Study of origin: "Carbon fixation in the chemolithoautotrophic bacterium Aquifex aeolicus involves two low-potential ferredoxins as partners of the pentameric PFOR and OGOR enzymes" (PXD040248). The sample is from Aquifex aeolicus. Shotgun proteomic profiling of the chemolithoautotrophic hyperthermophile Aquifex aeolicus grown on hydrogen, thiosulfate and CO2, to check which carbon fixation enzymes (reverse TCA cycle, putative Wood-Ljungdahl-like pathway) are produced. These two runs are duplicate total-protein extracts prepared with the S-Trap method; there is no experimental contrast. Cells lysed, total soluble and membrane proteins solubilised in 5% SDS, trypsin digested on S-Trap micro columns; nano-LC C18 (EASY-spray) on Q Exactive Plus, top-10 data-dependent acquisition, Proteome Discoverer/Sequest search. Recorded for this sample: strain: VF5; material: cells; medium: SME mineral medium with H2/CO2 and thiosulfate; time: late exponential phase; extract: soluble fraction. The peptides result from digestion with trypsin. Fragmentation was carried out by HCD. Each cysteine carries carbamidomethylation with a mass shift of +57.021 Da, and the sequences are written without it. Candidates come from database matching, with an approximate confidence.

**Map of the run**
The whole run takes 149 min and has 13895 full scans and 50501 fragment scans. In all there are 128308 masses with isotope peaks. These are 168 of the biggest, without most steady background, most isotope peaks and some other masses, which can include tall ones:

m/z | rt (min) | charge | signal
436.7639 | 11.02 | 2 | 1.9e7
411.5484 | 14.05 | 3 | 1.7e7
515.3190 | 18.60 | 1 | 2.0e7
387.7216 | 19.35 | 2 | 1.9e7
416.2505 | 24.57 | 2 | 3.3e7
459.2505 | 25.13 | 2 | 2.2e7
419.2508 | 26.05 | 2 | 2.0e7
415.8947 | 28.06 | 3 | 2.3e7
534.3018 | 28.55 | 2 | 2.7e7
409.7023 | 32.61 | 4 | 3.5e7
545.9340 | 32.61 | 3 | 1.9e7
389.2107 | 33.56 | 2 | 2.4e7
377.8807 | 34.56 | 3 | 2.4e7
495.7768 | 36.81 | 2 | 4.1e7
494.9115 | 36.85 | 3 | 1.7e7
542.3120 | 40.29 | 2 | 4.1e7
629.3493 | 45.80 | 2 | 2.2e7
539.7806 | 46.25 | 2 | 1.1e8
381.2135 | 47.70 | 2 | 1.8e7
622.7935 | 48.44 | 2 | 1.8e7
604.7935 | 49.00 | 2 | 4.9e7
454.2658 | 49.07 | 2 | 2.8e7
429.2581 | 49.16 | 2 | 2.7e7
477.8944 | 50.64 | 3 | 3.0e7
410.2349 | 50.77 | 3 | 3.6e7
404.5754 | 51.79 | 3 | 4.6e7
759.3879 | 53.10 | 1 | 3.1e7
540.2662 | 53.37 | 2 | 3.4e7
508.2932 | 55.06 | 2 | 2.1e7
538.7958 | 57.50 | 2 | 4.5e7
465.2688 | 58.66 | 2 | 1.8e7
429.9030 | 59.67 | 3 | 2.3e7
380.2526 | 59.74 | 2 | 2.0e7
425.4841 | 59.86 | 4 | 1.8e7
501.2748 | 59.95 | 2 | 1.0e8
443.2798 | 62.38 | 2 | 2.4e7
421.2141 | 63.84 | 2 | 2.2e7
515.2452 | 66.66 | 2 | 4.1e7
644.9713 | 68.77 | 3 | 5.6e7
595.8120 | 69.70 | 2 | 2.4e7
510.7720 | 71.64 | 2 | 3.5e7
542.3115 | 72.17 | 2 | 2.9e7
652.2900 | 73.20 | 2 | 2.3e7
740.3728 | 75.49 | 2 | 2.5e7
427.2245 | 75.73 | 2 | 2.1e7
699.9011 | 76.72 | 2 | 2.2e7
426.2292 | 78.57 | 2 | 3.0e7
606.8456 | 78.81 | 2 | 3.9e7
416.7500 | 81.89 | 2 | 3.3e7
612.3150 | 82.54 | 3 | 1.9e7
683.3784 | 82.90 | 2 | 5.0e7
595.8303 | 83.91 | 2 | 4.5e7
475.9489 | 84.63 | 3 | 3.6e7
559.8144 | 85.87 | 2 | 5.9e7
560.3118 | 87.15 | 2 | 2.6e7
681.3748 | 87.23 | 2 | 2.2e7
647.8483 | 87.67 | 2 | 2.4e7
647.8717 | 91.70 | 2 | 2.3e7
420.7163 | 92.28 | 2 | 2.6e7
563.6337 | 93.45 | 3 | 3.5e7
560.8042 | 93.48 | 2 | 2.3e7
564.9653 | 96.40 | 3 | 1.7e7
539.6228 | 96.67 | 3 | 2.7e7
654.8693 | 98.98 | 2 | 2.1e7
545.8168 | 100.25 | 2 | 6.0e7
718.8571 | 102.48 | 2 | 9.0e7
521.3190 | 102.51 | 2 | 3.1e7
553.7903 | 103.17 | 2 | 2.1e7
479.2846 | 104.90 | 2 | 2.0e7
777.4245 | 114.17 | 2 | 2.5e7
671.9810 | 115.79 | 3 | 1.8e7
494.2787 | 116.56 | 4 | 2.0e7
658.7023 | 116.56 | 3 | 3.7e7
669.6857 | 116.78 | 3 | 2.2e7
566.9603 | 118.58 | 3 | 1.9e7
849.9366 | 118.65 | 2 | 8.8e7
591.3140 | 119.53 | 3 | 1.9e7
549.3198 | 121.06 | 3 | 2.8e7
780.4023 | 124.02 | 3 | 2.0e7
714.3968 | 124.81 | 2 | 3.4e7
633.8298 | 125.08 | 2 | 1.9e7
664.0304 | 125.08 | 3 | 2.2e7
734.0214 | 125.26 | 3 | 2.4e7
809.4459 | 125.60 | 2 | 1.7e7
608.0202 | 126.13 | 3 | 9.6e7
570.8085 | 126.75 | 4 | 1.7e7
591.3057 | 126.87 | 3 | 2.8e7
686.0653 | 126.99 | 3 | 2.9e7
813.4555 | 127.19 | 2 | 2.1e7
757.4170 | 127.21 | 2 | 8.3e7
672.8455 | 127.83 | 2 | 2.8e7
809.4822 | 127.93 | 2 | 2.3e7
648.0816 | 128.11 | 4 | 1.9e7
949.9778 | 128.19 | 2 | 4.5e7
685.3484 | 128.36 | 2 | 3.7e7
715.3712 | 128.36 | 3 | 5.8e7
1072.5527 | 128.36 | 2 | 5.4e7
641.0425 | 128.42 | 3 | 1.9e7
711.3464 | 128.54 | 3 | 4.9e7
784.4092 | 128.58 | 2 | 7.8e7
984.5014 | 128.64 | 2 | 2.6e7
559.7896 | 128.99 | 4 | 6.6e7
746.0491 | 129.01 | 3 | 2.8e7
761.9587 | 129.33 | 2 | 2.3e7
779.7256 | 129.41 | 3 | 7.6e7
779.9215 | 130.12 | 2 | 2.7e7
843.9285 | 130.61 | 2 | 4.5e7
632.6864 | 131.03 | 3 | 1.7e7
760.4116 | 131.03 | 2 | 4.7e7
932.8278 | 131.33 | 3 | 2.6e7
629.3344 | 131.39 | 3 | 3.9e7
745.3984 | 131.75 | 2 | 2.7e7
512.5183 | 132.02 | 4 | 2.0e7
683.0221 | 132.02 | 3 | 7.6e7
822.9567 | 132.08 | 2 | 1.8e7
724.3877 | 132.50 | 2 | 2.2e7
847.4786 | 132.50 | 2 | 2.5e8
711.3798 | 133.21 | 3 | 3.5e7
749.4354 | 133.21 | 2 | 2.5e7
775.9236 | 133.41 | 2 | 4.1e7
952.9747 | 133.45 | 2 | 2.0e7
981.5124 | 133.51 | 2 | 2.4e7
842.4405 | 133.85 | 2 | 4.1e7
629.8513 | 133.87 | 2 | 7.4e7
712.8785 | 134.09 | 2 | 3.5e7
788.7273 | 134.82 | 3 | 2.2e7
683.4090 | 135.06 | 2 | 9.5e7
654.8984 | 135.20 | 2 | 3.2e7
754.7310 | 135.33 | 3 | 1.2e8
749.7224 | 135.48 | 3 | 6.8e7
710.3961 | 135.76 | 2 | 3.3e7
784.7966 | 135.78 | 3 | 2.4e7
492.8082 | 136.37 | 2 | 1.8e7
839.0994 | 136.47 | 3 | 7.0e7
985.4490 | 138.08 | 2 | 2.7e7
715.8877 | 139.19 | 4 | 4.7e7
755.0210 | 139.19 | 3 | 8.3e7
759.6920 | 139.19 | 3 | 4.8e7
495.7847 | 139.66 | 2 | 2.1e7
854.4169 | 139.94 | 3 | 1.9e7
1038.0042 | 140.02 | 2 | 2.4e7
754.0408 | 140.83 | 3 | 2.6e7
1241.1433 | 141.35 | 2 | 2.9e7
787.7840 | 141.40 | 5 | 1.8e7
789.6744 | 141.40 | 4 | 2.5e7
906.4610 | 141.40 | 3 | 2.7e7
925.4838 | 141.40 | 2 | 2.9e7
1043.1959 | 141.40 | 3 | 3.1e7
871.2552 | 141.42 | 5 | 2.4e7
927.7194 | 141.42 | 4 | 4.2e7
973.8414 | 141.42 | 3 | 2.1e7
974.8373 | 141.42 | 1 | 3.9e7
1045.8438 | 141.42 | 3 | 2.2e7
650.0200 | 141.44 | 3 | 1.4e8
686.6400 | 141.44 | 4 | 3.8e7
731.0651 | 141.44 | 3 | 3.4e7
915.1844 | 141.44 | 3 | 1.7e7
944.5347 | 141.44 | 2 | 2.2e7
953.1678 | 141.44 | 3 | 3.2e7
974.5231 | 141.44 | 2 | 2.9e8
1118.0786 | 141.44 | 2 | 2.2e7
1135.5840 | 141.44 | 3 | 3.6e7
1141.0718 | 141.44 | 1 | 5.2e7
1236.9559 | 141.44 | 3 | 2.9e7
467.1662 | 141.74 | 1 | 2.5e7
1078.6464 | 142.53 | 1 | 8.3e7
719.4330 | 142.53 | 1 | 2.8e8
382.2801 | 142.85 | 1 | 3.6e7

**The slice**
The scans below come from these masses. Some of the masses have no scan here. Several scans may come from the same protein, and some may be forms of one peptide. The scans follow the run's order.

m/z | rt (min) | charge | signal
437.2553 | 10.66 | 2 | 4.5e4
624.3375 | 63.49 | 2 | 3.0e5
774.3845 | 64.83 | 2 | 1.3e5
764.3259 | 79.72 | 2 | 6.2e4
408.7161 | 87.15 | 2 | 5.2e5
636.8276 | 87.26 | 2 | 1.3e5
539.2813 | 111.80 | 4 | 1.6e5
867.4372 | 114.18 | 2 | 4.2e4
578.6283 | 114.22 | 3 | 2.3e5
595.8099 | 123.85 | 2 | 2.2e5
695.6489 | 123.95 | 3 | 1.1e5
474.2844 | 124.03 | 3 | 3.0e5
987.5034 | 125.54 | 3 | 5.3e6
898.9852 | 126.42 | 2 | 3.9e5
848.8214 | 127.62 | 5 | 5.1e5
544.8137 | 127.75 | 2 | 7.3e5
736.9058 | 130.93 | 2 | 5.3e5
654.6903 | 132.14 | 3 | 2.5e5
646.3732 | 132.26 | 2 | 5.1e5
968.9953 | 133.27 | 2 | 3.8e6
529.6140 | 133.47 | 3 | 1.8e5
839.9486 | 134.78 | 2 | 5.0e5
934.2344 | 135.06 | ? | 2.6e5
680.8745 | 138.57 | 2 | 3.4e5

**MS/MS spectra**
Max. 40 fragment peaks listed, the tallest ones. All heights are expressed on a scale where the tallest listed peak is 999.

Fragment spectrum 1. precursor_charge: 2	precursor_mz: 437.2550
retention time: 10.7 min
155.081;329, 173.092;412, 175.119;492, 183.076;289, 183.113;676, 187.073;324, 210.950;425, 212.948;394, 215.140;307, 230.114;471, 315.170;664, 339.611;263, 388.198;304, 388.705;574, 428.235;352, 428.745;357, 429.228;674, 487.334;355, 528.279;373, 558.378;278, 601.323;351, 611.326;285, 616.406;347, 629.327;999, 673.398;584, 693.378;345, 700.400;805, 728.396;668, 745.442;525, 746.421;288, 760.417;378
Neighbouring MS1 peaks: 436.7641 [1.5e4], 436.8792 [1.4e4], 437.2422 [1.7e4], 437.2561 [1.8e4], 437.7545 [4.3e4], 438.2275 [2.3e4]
What it could be: no confident match

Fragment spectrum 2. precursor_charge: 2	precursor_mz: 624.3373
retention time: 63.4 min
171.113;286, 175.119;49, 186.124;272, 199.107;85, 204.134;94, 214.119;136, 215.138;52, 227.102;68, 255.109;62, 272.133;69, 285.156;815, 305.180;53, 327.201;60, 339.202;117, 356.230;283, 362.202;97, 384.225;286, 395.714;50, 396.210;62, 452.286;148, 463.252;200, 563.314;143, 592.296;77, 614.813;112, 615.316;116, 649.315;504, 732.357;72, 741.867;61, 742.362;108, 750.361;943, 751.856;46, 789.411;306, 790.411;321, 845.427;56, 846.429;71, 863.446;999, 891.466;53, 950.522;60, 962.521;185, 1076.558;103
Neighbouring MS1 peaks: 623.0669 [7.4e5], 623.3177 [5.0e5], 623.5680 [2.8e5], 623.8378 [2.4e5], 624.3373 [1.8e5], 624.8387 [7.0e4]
What it could be:
* GLNVITGETGTGK picked at isotope +1 [0.99]
Peaks accounted for:
ion	m/z
y9	863.446
y8	750.361
b3	285.156
y7	649.315
b4	384.225
b2	171.113
a4	356.230
y2-H2O	186.124
y5	463.252
y10	962.521
int. NV	214.119
parent-NH3++	615.316
y11	1076.558
y4	362.202
y2	204.134
y6	592.296
y8-H2O	732.357
y9-NH3	846.429
int. LNV	327.201
y9-H2O	845.427
y3	305.180
int. IT	215.138

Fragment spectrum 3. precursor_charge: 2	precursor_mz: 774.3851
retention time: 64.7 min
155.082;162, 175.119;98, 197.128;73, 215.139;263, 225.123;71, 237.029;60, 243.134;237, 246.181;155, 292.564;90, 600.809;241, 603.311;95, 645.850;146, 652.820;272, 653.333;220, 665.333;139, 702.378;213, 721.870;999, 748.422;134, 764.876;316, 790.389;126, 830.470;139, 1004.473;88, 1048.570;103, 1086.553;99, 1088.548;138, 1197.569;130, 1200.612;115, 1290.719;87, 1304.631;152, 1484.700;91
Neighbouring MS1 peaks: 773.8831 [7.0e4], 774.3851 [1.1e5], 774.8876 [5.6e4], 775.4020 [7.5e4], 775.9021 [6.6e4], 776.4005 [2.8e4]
What it could be:
* ELSEEEKVEEVAR picked at isotope +1 [0.99]
Peaks accounted for:
ion	m/z
parent-H2O++	764.876
y11++	652.820
a2	215.139
b2	243.134
y6	702.378
y11	1304.631
y7	830.470
y9	1088.548
y1	175.119
y5	603.311
b2-H2O	225.123

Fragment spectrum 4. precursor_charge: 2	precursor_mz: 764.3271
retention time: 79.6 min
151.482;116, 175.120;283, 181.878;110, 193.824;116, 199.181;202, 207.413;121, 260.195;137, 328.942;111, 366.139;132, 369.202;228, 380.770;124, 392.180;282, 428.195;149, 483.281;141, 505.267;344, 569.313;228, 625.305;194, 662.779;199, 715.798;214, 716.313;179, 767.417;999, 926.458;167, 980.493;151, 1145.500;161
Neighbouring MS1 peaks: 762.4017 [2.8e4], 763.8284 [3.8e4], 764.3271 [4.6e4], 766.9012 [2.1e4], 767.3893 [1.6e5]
What it could be: unknown

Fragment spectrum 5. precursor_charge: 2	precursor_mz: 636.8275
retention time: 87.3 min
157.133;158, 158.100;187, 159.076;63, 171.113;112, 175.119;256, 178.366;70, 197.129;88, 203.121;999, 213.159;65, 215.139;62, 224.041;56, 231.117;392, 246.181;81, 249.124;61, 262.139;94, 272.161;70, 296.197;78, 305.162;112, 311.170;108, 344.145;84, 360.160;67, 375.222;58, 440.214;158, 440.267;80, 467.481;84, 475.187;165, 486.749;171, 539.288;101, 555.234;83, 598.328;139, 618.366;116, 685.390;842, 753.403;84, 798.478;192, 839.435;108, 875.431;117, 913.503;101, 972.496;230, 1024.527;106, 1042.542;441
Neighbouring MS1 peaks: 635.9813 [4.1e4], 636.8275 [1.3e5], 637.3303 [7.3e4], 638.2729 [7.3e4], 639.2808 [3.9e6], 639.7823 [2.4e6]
What it could be:
* MVEDIPNVEVK [0.99]
Peaks accounted for:
ion	m/z
a2	203.121
y6	685.390
y9	1042.542
b2	231.117
y7	798.478
b4	475.187
int. DIPN	440.214
int. PNV	311.170
y9-H2O	1024.527
int. PNVEV	539.288
y8	913.503
int. VED	344.145
y2	246.181
b3	360.160
y3	375.222

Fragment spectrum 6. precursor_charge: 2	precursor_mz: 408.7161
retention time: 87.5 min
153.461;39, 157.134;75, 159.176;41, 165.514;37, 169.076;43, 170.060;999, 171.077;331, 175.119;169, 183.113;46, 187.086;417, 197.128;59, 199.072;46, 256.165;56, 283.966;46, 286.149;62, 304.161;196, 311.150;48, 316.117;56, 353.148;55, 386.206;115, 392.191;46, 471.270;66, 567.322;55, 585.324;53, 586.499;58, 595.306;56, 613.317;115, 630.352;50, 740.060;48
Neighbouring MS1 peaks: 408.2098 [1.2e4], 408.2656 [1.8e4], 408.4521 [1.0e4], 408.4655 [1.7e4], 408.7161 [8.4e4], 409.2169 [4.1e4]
What it could be: unidentified

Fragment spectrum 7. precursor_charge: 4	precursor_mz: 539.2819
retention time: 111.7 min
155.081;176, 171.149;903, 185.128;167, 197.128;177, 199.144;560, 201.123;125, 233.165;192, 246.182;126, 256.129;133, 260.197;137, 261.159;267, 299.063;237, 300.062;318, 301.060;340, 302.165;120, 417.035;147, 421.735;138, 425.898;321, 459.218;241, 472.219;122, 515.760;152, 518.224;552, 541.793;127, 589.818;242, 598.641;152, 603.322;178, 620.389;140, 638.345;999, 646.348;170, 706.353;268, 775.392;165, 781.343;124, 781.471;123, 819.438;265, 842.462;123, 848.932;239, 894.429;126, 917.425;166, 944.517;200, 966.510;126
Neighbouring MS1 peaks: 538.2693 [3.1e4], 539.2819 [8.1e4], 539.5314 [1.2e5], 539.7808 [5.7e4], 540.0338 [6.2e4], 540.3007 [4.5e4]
What it could be:
* VVYPGTFDPPHYGHLDIVK [0.90]
Peaks accounted for:
ion	m/z
y11++	638.345
a2	171.149
b2	199.144
int. PGTFD	518.224
y11+++	425.898
y7+++	261.159
y10++	589.818
y8	944.517
int. PGT	256.129
y2	246.182

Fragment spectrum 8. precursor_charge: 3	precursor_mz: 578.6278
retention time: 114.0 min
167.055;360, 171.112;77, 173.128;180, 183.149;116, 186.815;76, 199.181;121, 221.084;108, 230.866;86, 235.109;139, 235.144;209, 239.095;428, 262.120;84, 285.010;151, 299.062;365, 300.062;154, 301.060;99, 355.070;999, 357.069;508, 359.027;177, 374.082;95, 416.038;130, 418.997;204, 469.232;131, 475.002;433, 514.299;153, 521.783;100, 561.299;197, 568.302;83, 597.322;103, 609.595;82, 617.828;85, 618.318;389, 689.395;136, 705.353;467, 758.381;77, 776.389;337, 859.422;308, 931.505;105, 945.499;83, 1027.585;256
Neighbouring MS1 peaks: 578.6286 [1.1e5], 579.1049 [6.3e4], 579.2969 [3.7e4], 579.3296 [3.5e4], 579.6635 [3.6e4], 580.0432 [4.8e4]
What it could be:
* DFKPLEEVASGGELSR [0.90]
Peaks accounted for:
ion	m/z
y7	705.353
y6	618.318
y8	776.389
b7	859.422
y5	561.299
a2	235.109
int. PLEE	469.232
int. PLEEV	568.302
y8-H2O	758.381

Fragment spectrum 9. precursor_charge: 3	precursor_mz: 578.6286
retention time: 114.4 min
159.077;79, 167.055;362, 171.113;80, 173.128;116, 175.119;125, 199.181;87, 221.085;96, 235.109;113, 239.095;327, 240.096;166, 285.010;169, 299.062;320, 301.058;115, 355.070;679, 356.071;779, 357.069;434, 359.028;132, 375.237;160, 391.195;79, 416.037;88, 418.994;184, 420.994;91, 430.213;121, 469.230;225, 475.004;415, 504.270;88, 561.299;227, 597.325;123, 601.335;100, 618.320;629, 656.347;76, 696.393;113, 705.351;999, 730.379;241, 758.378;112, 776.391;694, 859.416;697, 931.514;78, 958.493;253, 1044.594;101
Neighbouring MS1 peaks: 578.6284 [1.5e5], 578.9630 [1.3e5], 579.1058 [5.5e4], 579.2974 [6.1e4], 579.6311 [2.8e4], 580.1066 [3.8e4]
Same precursor as scan 8 and at about the same time. The peaks in common include scan 8's b7, y5, y6, y7 and y8.
What it could be:
* DFKPLEEVASGGELSR [0.99]
Peaks accounted for:
ion	m/z
y7	705.351
b7	859.416
y8	776.391
y6	618.320
b8	958.493
b6	730.379
y5	561.299
int. PLEE	469.230
y3	375.237
y1	175.119
b7++	430.213
a2	235.109
y8-H2O	758.378
b5	601.335
y4	504.270
int. VA	171.113
b3	391.195
int. AS	159.077

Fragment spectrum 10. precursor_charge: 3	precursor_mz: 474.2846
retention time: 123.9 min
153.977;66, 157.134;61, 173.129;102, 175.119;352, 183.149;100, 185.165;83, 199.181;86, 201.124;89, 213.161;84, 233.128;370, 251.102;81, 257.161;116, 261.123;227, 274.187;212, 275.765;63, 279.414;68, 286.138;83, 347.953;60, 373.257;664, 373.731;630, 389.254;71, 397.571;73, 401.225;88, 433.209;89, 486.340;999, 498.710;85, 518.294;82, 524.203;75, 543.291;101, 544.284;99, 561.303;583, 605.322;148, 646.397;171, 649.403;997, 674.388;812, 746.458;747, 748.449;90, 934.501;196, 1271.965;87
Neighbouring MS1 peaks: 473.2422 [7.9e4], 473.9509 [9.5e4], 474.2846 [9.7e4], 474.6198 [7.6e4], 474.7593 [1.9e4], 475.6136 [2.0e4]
What it could be:
* KFLGDIPYIVVR picked at isotope +1 [0.99]
Peaks accounted for:
ion	m/z
y4	486.340
y5	649.403
b6	674.388
y6	746.458
y3	373.257
y6++	373.731
b5	561.303
int. PY-CO	233.128
y1	175.119
int. PY	261.123
y2	274.187
b8	934.501
y2-NH3	257.161
b5-H2O	543.291
int. FLGD	433.209
int. IV	213.161
int. LGD	286.138
int. IV-CO	185.165
b3	389.254

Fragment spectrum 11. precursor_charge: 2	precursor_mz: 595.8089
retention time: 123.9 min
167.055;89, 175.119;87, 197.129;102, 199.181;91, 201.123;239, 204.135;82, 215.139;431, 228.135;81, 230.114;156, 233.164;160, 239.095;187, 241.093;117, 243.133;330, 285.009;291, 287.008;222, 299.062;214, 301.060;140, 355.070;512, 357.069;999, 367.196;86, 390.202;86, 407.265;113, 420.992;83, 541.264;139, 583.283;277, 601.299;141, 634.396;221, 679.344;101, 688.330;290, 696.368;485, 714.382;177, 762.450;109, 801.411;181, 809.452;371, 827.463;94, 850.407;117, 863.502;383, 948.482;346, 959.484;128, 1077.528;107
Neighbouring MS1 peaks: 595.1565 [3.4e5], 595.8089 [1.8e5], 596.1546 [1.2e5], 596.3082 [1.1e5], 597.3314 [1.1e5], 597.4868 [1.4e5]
What it could be:
* IEFLFSSYGK [0.99]
Peaks accounted for:
ion	m/z
a2	215.139
y8	948.482
b2	243.133
y6	688.330
y7	801.411
y5	541.264
y9	1077.528
b3	390.202
y3	367.196
y2	204.135

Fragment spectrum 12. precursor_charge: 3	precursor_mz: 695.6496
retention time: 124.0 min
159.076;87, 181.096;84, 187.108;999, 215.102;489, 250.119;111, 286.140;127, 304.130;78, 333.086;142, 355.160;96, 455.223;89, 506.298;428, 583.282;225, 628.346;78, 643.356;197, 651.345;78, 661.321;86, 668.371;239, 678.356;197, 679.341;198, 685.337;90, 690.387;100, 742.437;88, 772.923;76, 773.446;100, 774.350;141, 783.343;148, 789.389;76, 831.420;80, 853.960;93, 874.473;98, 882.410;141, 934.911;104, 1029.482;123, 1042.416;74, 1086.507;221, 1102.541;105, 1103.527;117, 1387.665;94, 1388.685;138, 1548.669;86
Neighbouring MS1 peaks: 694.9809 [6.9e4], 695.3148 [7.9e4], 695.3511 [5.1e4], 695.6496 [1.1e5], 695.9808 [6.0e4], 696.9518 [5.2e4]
What it could be:
* DVASYCGDLDNMVHPYVK picked at isotope +2 [0.90]
Peaks accounted for:
ion	m/z
a2	187.108
b2	215.102
y4	506.298
y5	643.356
int. CGD	333.086
y13++	774.350
b3	286.140
y9	1102.541
y16++	934.911
b4-H2O	355.160
y12	1387.665
y12-H2O++	685.337
int. AS	159.076

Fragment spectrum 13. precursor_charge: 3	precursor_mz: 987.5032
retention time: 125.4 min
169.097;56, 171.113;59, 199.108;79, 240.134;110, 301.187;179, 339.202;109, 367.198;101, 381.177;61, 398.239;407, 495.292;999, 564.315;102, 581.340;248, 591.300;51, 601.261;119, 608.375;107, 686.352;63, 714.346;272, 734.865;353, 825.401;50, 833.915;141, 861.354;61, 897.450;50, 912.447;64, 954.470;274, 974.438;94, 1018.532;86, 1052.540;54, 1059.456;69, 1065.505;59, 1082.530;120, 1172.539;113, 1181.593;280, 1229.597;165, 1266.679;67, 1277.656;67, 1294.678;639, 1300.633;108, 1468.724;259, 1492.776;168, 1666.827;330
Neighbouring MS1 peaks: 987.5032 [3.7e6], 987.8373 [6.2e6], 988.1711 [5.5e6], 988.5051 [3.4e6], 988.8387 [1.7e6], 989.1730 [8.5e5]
What it could be: unidentified

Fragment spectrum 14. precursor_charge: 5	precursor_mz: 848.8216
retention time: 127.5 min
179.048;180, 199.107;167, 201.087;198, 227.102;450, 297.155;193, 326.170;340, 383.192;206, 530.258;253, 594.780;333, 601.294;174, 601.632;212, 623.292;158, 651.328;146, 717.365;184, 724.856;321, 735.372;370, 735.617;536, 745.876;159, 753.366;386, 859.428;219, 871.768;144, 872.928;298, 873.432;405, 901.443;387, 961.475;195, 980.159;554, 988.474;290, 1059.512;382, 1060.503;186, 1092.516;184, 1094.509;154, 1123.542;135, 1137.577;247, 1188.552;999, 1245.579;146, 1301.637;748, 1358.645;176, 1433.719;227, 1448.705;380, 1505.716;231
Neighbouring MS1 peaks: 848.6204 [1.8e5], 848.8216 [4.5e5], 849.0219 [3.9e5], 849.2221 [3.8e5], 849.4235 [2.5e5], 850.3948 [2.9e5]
What it could be: unknown

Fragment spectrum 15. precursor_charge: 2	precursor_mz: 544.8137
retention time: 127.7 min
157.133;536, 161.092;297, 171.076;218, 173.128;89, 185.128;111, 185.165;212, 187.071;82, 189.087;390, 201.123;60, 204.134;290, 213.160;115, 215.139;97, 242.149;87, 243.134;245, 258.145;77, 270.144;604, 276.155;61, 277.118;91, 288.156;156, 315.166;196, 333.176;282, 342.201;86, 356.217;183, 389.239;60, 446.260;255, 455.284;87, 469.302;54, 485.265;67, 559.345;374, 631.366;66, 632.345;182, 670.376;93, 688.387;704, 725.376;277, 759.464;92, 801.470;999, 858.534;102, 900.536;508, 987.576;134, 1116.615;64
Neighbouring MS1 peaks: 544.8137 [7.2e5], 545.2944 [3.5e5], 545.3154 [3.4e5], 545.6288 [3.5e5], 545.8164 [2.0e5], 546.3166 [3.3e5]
What it could be:
* STVLELLEGK [0.99]
Peaks accounted for:
ion	m/z
y7	801.470
y6	688.387
b3-H2O	270.144
y8	900.536
b2	189.087
y5	559.345
a2	161.092
y2	204.134
y3	333.176
y4	446.260
int. LE	243.134
b2-H2O	171.076
int. VL-CO	185.165
y3-H2O	315.166
int. LEL	356.217
b3	288.156
int. VL	213.160
int. LE-CO	215.139
y6-H2O	670.376
int. TV-CO	173.128
int. VLEL	455.284
int. VLE	342.201
int. EG	187.071
int. TV	201.123
int. LELL	469.302

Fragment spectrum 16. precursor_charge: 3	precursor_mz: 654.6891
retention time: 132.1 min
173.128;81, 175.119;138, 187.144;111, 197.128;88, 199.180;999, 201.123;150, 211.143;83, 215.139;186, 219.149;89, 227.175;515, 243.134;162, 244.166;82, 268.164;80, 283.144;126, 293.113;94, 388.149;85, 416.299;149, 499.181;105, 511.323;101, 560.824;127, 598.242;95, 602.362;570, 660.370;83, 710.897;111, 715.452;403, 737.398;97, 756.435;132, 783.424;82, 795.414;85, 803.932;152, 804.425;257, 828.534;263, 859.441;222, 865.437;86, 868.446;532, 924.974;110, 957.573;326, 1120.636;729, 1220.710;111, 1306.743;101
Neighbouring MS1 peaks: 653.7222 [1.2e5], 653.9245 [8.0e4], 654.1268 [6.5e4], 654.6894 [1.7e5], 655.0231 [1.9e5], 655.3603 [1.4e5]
What it could be:
* LLEGENSVYEILGEIRK [0.99]
Peaks accounted for:
ion	m/z
a2	199.180
y9	1120.636
y5	602.362
y15++	868.446
b2	227.175
y6	715.452
y8	957.573
y7	828.534
y15-H2O++	859.441
int. LE-CO	215.139
int. LE	243.134
y14++	803.932
y3	416.299
y9++	560.824
y12++	710.897
y16++	924.974
y11	1306.743
int. YE	293.113
int. GENS	388.149
y14-NH3++	795.414

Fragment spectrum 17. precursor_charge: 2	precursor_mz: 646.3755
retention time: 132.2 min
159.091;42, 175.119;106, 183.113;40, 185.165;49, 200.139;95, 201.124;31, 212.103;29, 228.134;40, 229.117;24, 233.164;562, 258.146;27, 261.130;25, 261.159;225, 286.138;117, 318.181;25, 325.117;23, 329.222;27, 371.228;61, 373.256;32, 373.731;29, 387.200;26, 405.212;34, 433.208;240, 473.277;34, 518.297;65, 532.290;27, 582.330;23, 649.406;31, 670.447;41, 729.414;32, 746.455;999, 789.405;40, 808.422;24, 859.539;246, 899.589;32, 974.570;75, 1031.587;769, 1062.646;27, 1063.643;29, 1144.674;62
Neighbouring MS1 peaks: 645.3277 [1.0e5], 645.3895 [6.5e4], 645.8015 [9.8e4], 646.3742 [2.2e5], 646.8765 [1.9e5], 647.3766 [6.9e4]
What it could be:
* FLGDIPYIVVR [0.99]
Peaks accounted for:
ion	m/z
y6	746.455
y9	1031.587
a2	233.164
y7	859.539
b4	433.208
b2	261.159
int. LGD	286.138
y1	175.119
y8	974.570
y10	1144.674
a4	405.212
int. PYIV	473.277
y3	373.256
int. DI-CO	201.124
y5	649.406
y6++	373.731
b3	318.181
int. DI	229.117

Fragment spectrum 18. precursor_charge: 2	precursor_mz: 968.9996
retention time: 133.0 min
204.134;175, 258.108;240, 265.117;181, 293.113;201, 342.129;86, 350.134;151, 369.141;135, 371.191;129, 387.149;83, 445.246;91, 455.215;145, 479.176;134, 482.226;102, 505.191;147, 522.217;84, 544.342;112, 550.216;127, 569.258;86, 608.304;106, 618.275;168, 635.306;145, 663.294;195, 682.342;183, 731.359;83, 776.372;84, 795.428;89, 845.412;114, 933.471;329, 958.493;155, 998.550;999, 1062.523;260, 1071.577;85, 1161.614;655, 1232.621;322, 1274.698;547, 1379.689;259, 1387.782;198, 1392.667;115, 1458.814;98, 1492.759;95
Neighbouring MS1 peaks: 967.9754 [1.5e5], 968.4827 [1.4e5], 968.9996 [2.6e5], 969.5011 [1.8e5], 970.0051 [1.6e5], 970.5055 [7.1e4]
What it could be:
* YEGEAILYPDEINLIGK [0.99]
Peaks accounted for:
ion	m/z
y9	998.550
y10	1161.614
y11	1274.698
int. GEA	258.108
b2	293.113
y12	1387.782
b6	663.294
int. PDEINL	682.342
a2	265.117
y2	204.134
b3	350.134
int. YPDE	505.191
int. PDEI	455.215
a6	635.306
b4	479.176
int. GEAI	371.191
b5	550.216
y5	544.342
y13	1458.814
int. PDEIN	569.258
int. PDE	342.129
a5	522.217
int. EGEA	387.149

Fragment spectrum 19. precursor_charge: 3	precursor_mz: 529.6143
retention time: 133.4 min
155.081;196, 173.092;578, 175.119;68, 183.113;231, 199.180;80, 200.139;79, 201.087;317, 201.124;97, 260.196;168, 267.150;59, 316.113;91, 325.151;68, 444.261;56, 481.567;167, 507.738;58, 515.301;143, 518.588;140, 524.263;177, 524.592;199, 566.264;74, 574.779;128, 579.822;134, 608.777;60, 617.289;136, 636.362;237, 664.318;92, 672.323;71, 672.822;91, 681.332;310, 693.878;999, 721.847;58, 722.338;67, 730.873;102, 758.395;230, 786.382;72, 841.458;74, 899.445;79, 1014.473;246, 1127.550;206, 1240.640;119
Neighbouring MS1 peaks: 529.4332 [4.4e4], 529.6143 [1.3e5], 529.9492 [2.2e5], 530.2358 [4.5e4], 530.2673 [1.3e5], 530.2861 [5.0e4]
What it could be:
* AEDLEERIEEILK [0.99]
Peaks accounted for:
ion	m/z
y11++	693.878
a2	173.092
b2	201.087
y10++	636.362
y12++	758.395
y2	260.196
y8++	515.301
y9++	579.822
b11++	664.318
b3	316.113

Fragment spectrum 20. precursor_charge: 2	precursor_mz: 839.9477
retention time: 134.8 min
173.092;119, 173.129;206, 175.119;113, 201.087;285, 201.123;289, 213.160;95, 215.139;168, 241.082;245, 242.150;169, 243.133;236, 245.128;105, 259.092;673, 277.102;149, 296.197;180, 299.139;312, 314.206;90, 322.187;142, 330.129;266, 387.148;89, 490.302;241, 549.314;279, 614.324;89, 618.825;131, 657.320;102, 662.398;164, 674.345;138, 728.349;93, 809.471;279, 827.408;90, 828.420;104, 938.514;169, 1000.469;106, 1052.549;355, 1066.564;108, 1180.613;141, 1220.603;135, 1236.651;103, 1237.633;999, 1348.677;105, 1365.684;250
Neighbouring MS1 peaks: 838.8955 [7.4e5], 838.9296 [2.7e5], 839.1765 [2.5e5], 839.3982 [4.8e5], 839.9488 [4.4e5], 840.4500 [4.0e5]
What it could be:
* ISLQGQNEFINLFR [0.99]
Peaks accounted for:
ion	m/z
y10	1237.633
y8	1052.549
b2	201.123
y6	809.471
y4	549.314
y11	1365.684
a2	173.129
b3-H2O	296.197
y7	938.514
int. LQ	242.150
y5	662.398
y2	322.187
y9	1180.613
y11-H2O++	674.345
y10-NH3	1220.603
y1	175.119
b9-NH3	1000.469
y11-NH3	1348.677
b3	314.206

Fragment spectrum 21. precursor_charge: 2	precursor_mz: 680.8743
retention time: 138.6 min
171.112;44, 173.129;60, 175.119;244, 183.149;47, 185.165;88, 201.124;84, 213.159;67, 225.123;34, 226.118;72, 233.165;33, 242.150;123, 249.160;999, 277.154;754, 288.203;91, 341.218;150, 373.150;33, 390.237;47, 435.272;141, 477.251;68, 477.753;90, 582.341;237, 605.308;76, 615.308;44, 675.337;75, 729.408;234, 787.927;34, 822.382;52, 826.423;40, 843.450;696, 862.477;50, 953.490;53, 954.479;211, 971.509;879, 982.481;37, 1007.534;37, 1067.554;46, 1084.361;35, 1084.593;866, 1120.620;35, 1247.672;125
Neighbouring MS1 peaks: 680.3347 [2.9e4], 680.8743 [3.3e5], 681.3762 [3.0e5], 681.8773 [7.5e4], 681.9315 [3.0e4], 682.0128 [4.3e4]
What it could be:
* LYIQNFFFIR [0.99]
Peaks accounted for:
ion	m/z
a2	249.160
y7	971.509
y8	1084.593
b2	277.154
y6	843.450
y1	175.119
y4	582.341
y5	729.408
y7-NH3	954.479
y3	435.272
int. IQ	242.150
y2	288.203
b3	390.237
b5-NH3	615.308
y6-NH3	826.423

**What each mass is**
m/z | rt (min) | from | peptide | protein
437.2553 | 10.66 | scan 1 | unassigned | -
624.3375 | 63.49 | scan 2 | GLNVITGETGTGK picked at isotope +1 | recN
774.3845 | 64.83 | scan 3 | ELSEEEKVEEVAR picked at isotope +1 | recN
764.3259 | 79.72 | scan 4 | unassigned | -
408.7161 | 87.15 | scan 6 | unassigned | -
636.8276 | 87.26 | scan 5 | MVEDIPNVEVK | coaD
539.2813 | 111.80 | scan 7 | VVYPGTFDPPHYGHLDIVK | coaD
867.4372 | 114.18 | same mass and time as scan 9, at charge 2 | DFKPLEEVASGGELSR | recN
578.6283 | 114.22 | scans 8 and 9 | DFKPLEEVASGGELSR | recN
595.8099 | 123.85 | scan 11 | IEFLFSSYGK | recN
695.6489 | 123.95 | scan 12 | DVASYCGDLDNMVHPYVK picked at isotope +2 | coaD
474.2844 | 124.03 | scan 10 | KFLGDIPYIVVR picked at isotope +1 | recN
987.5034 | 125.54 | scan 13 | unassigned | -
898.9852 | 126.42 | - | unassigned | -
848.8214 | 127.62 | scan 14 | unassigned | -
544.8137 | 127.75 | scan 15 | STVLELLEGK | recN
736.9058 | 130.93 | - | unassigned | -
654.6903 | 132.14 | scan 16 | LLEGENSVYEILGEIRK | recN
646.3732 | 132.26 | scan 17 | FLGDIPYIVVR | recN
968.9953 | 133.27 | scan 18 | YEGEAILYPDEINLIGK | pstB
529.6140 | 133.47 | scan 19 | AEDLEERIEEILK | recN
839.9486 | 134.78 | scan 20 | ISLQGQNEFINLFR | recN
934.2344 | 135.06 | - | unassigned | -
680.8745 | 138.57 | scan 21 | LYIQNFFFIR | recN

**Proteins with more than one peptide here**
- Scans 2, 3, 8, 9, 10, 11, 15, 16, 17, 19, 20 and 21: 11 peptides of DNA repair protein RecN (recN, O66834). These scans cover residues 5-14, 23-35, 91-114, 210-226, 345-357, 383-408 and 475-499 of its 520 residues.
- Scans 5, 7 and 12: 3 peptides of Phosphopantetheine adenylyltransferase (coaD, O66614). These scans cover residues 5-23, 58-68 and 133-150 of its 161 residues.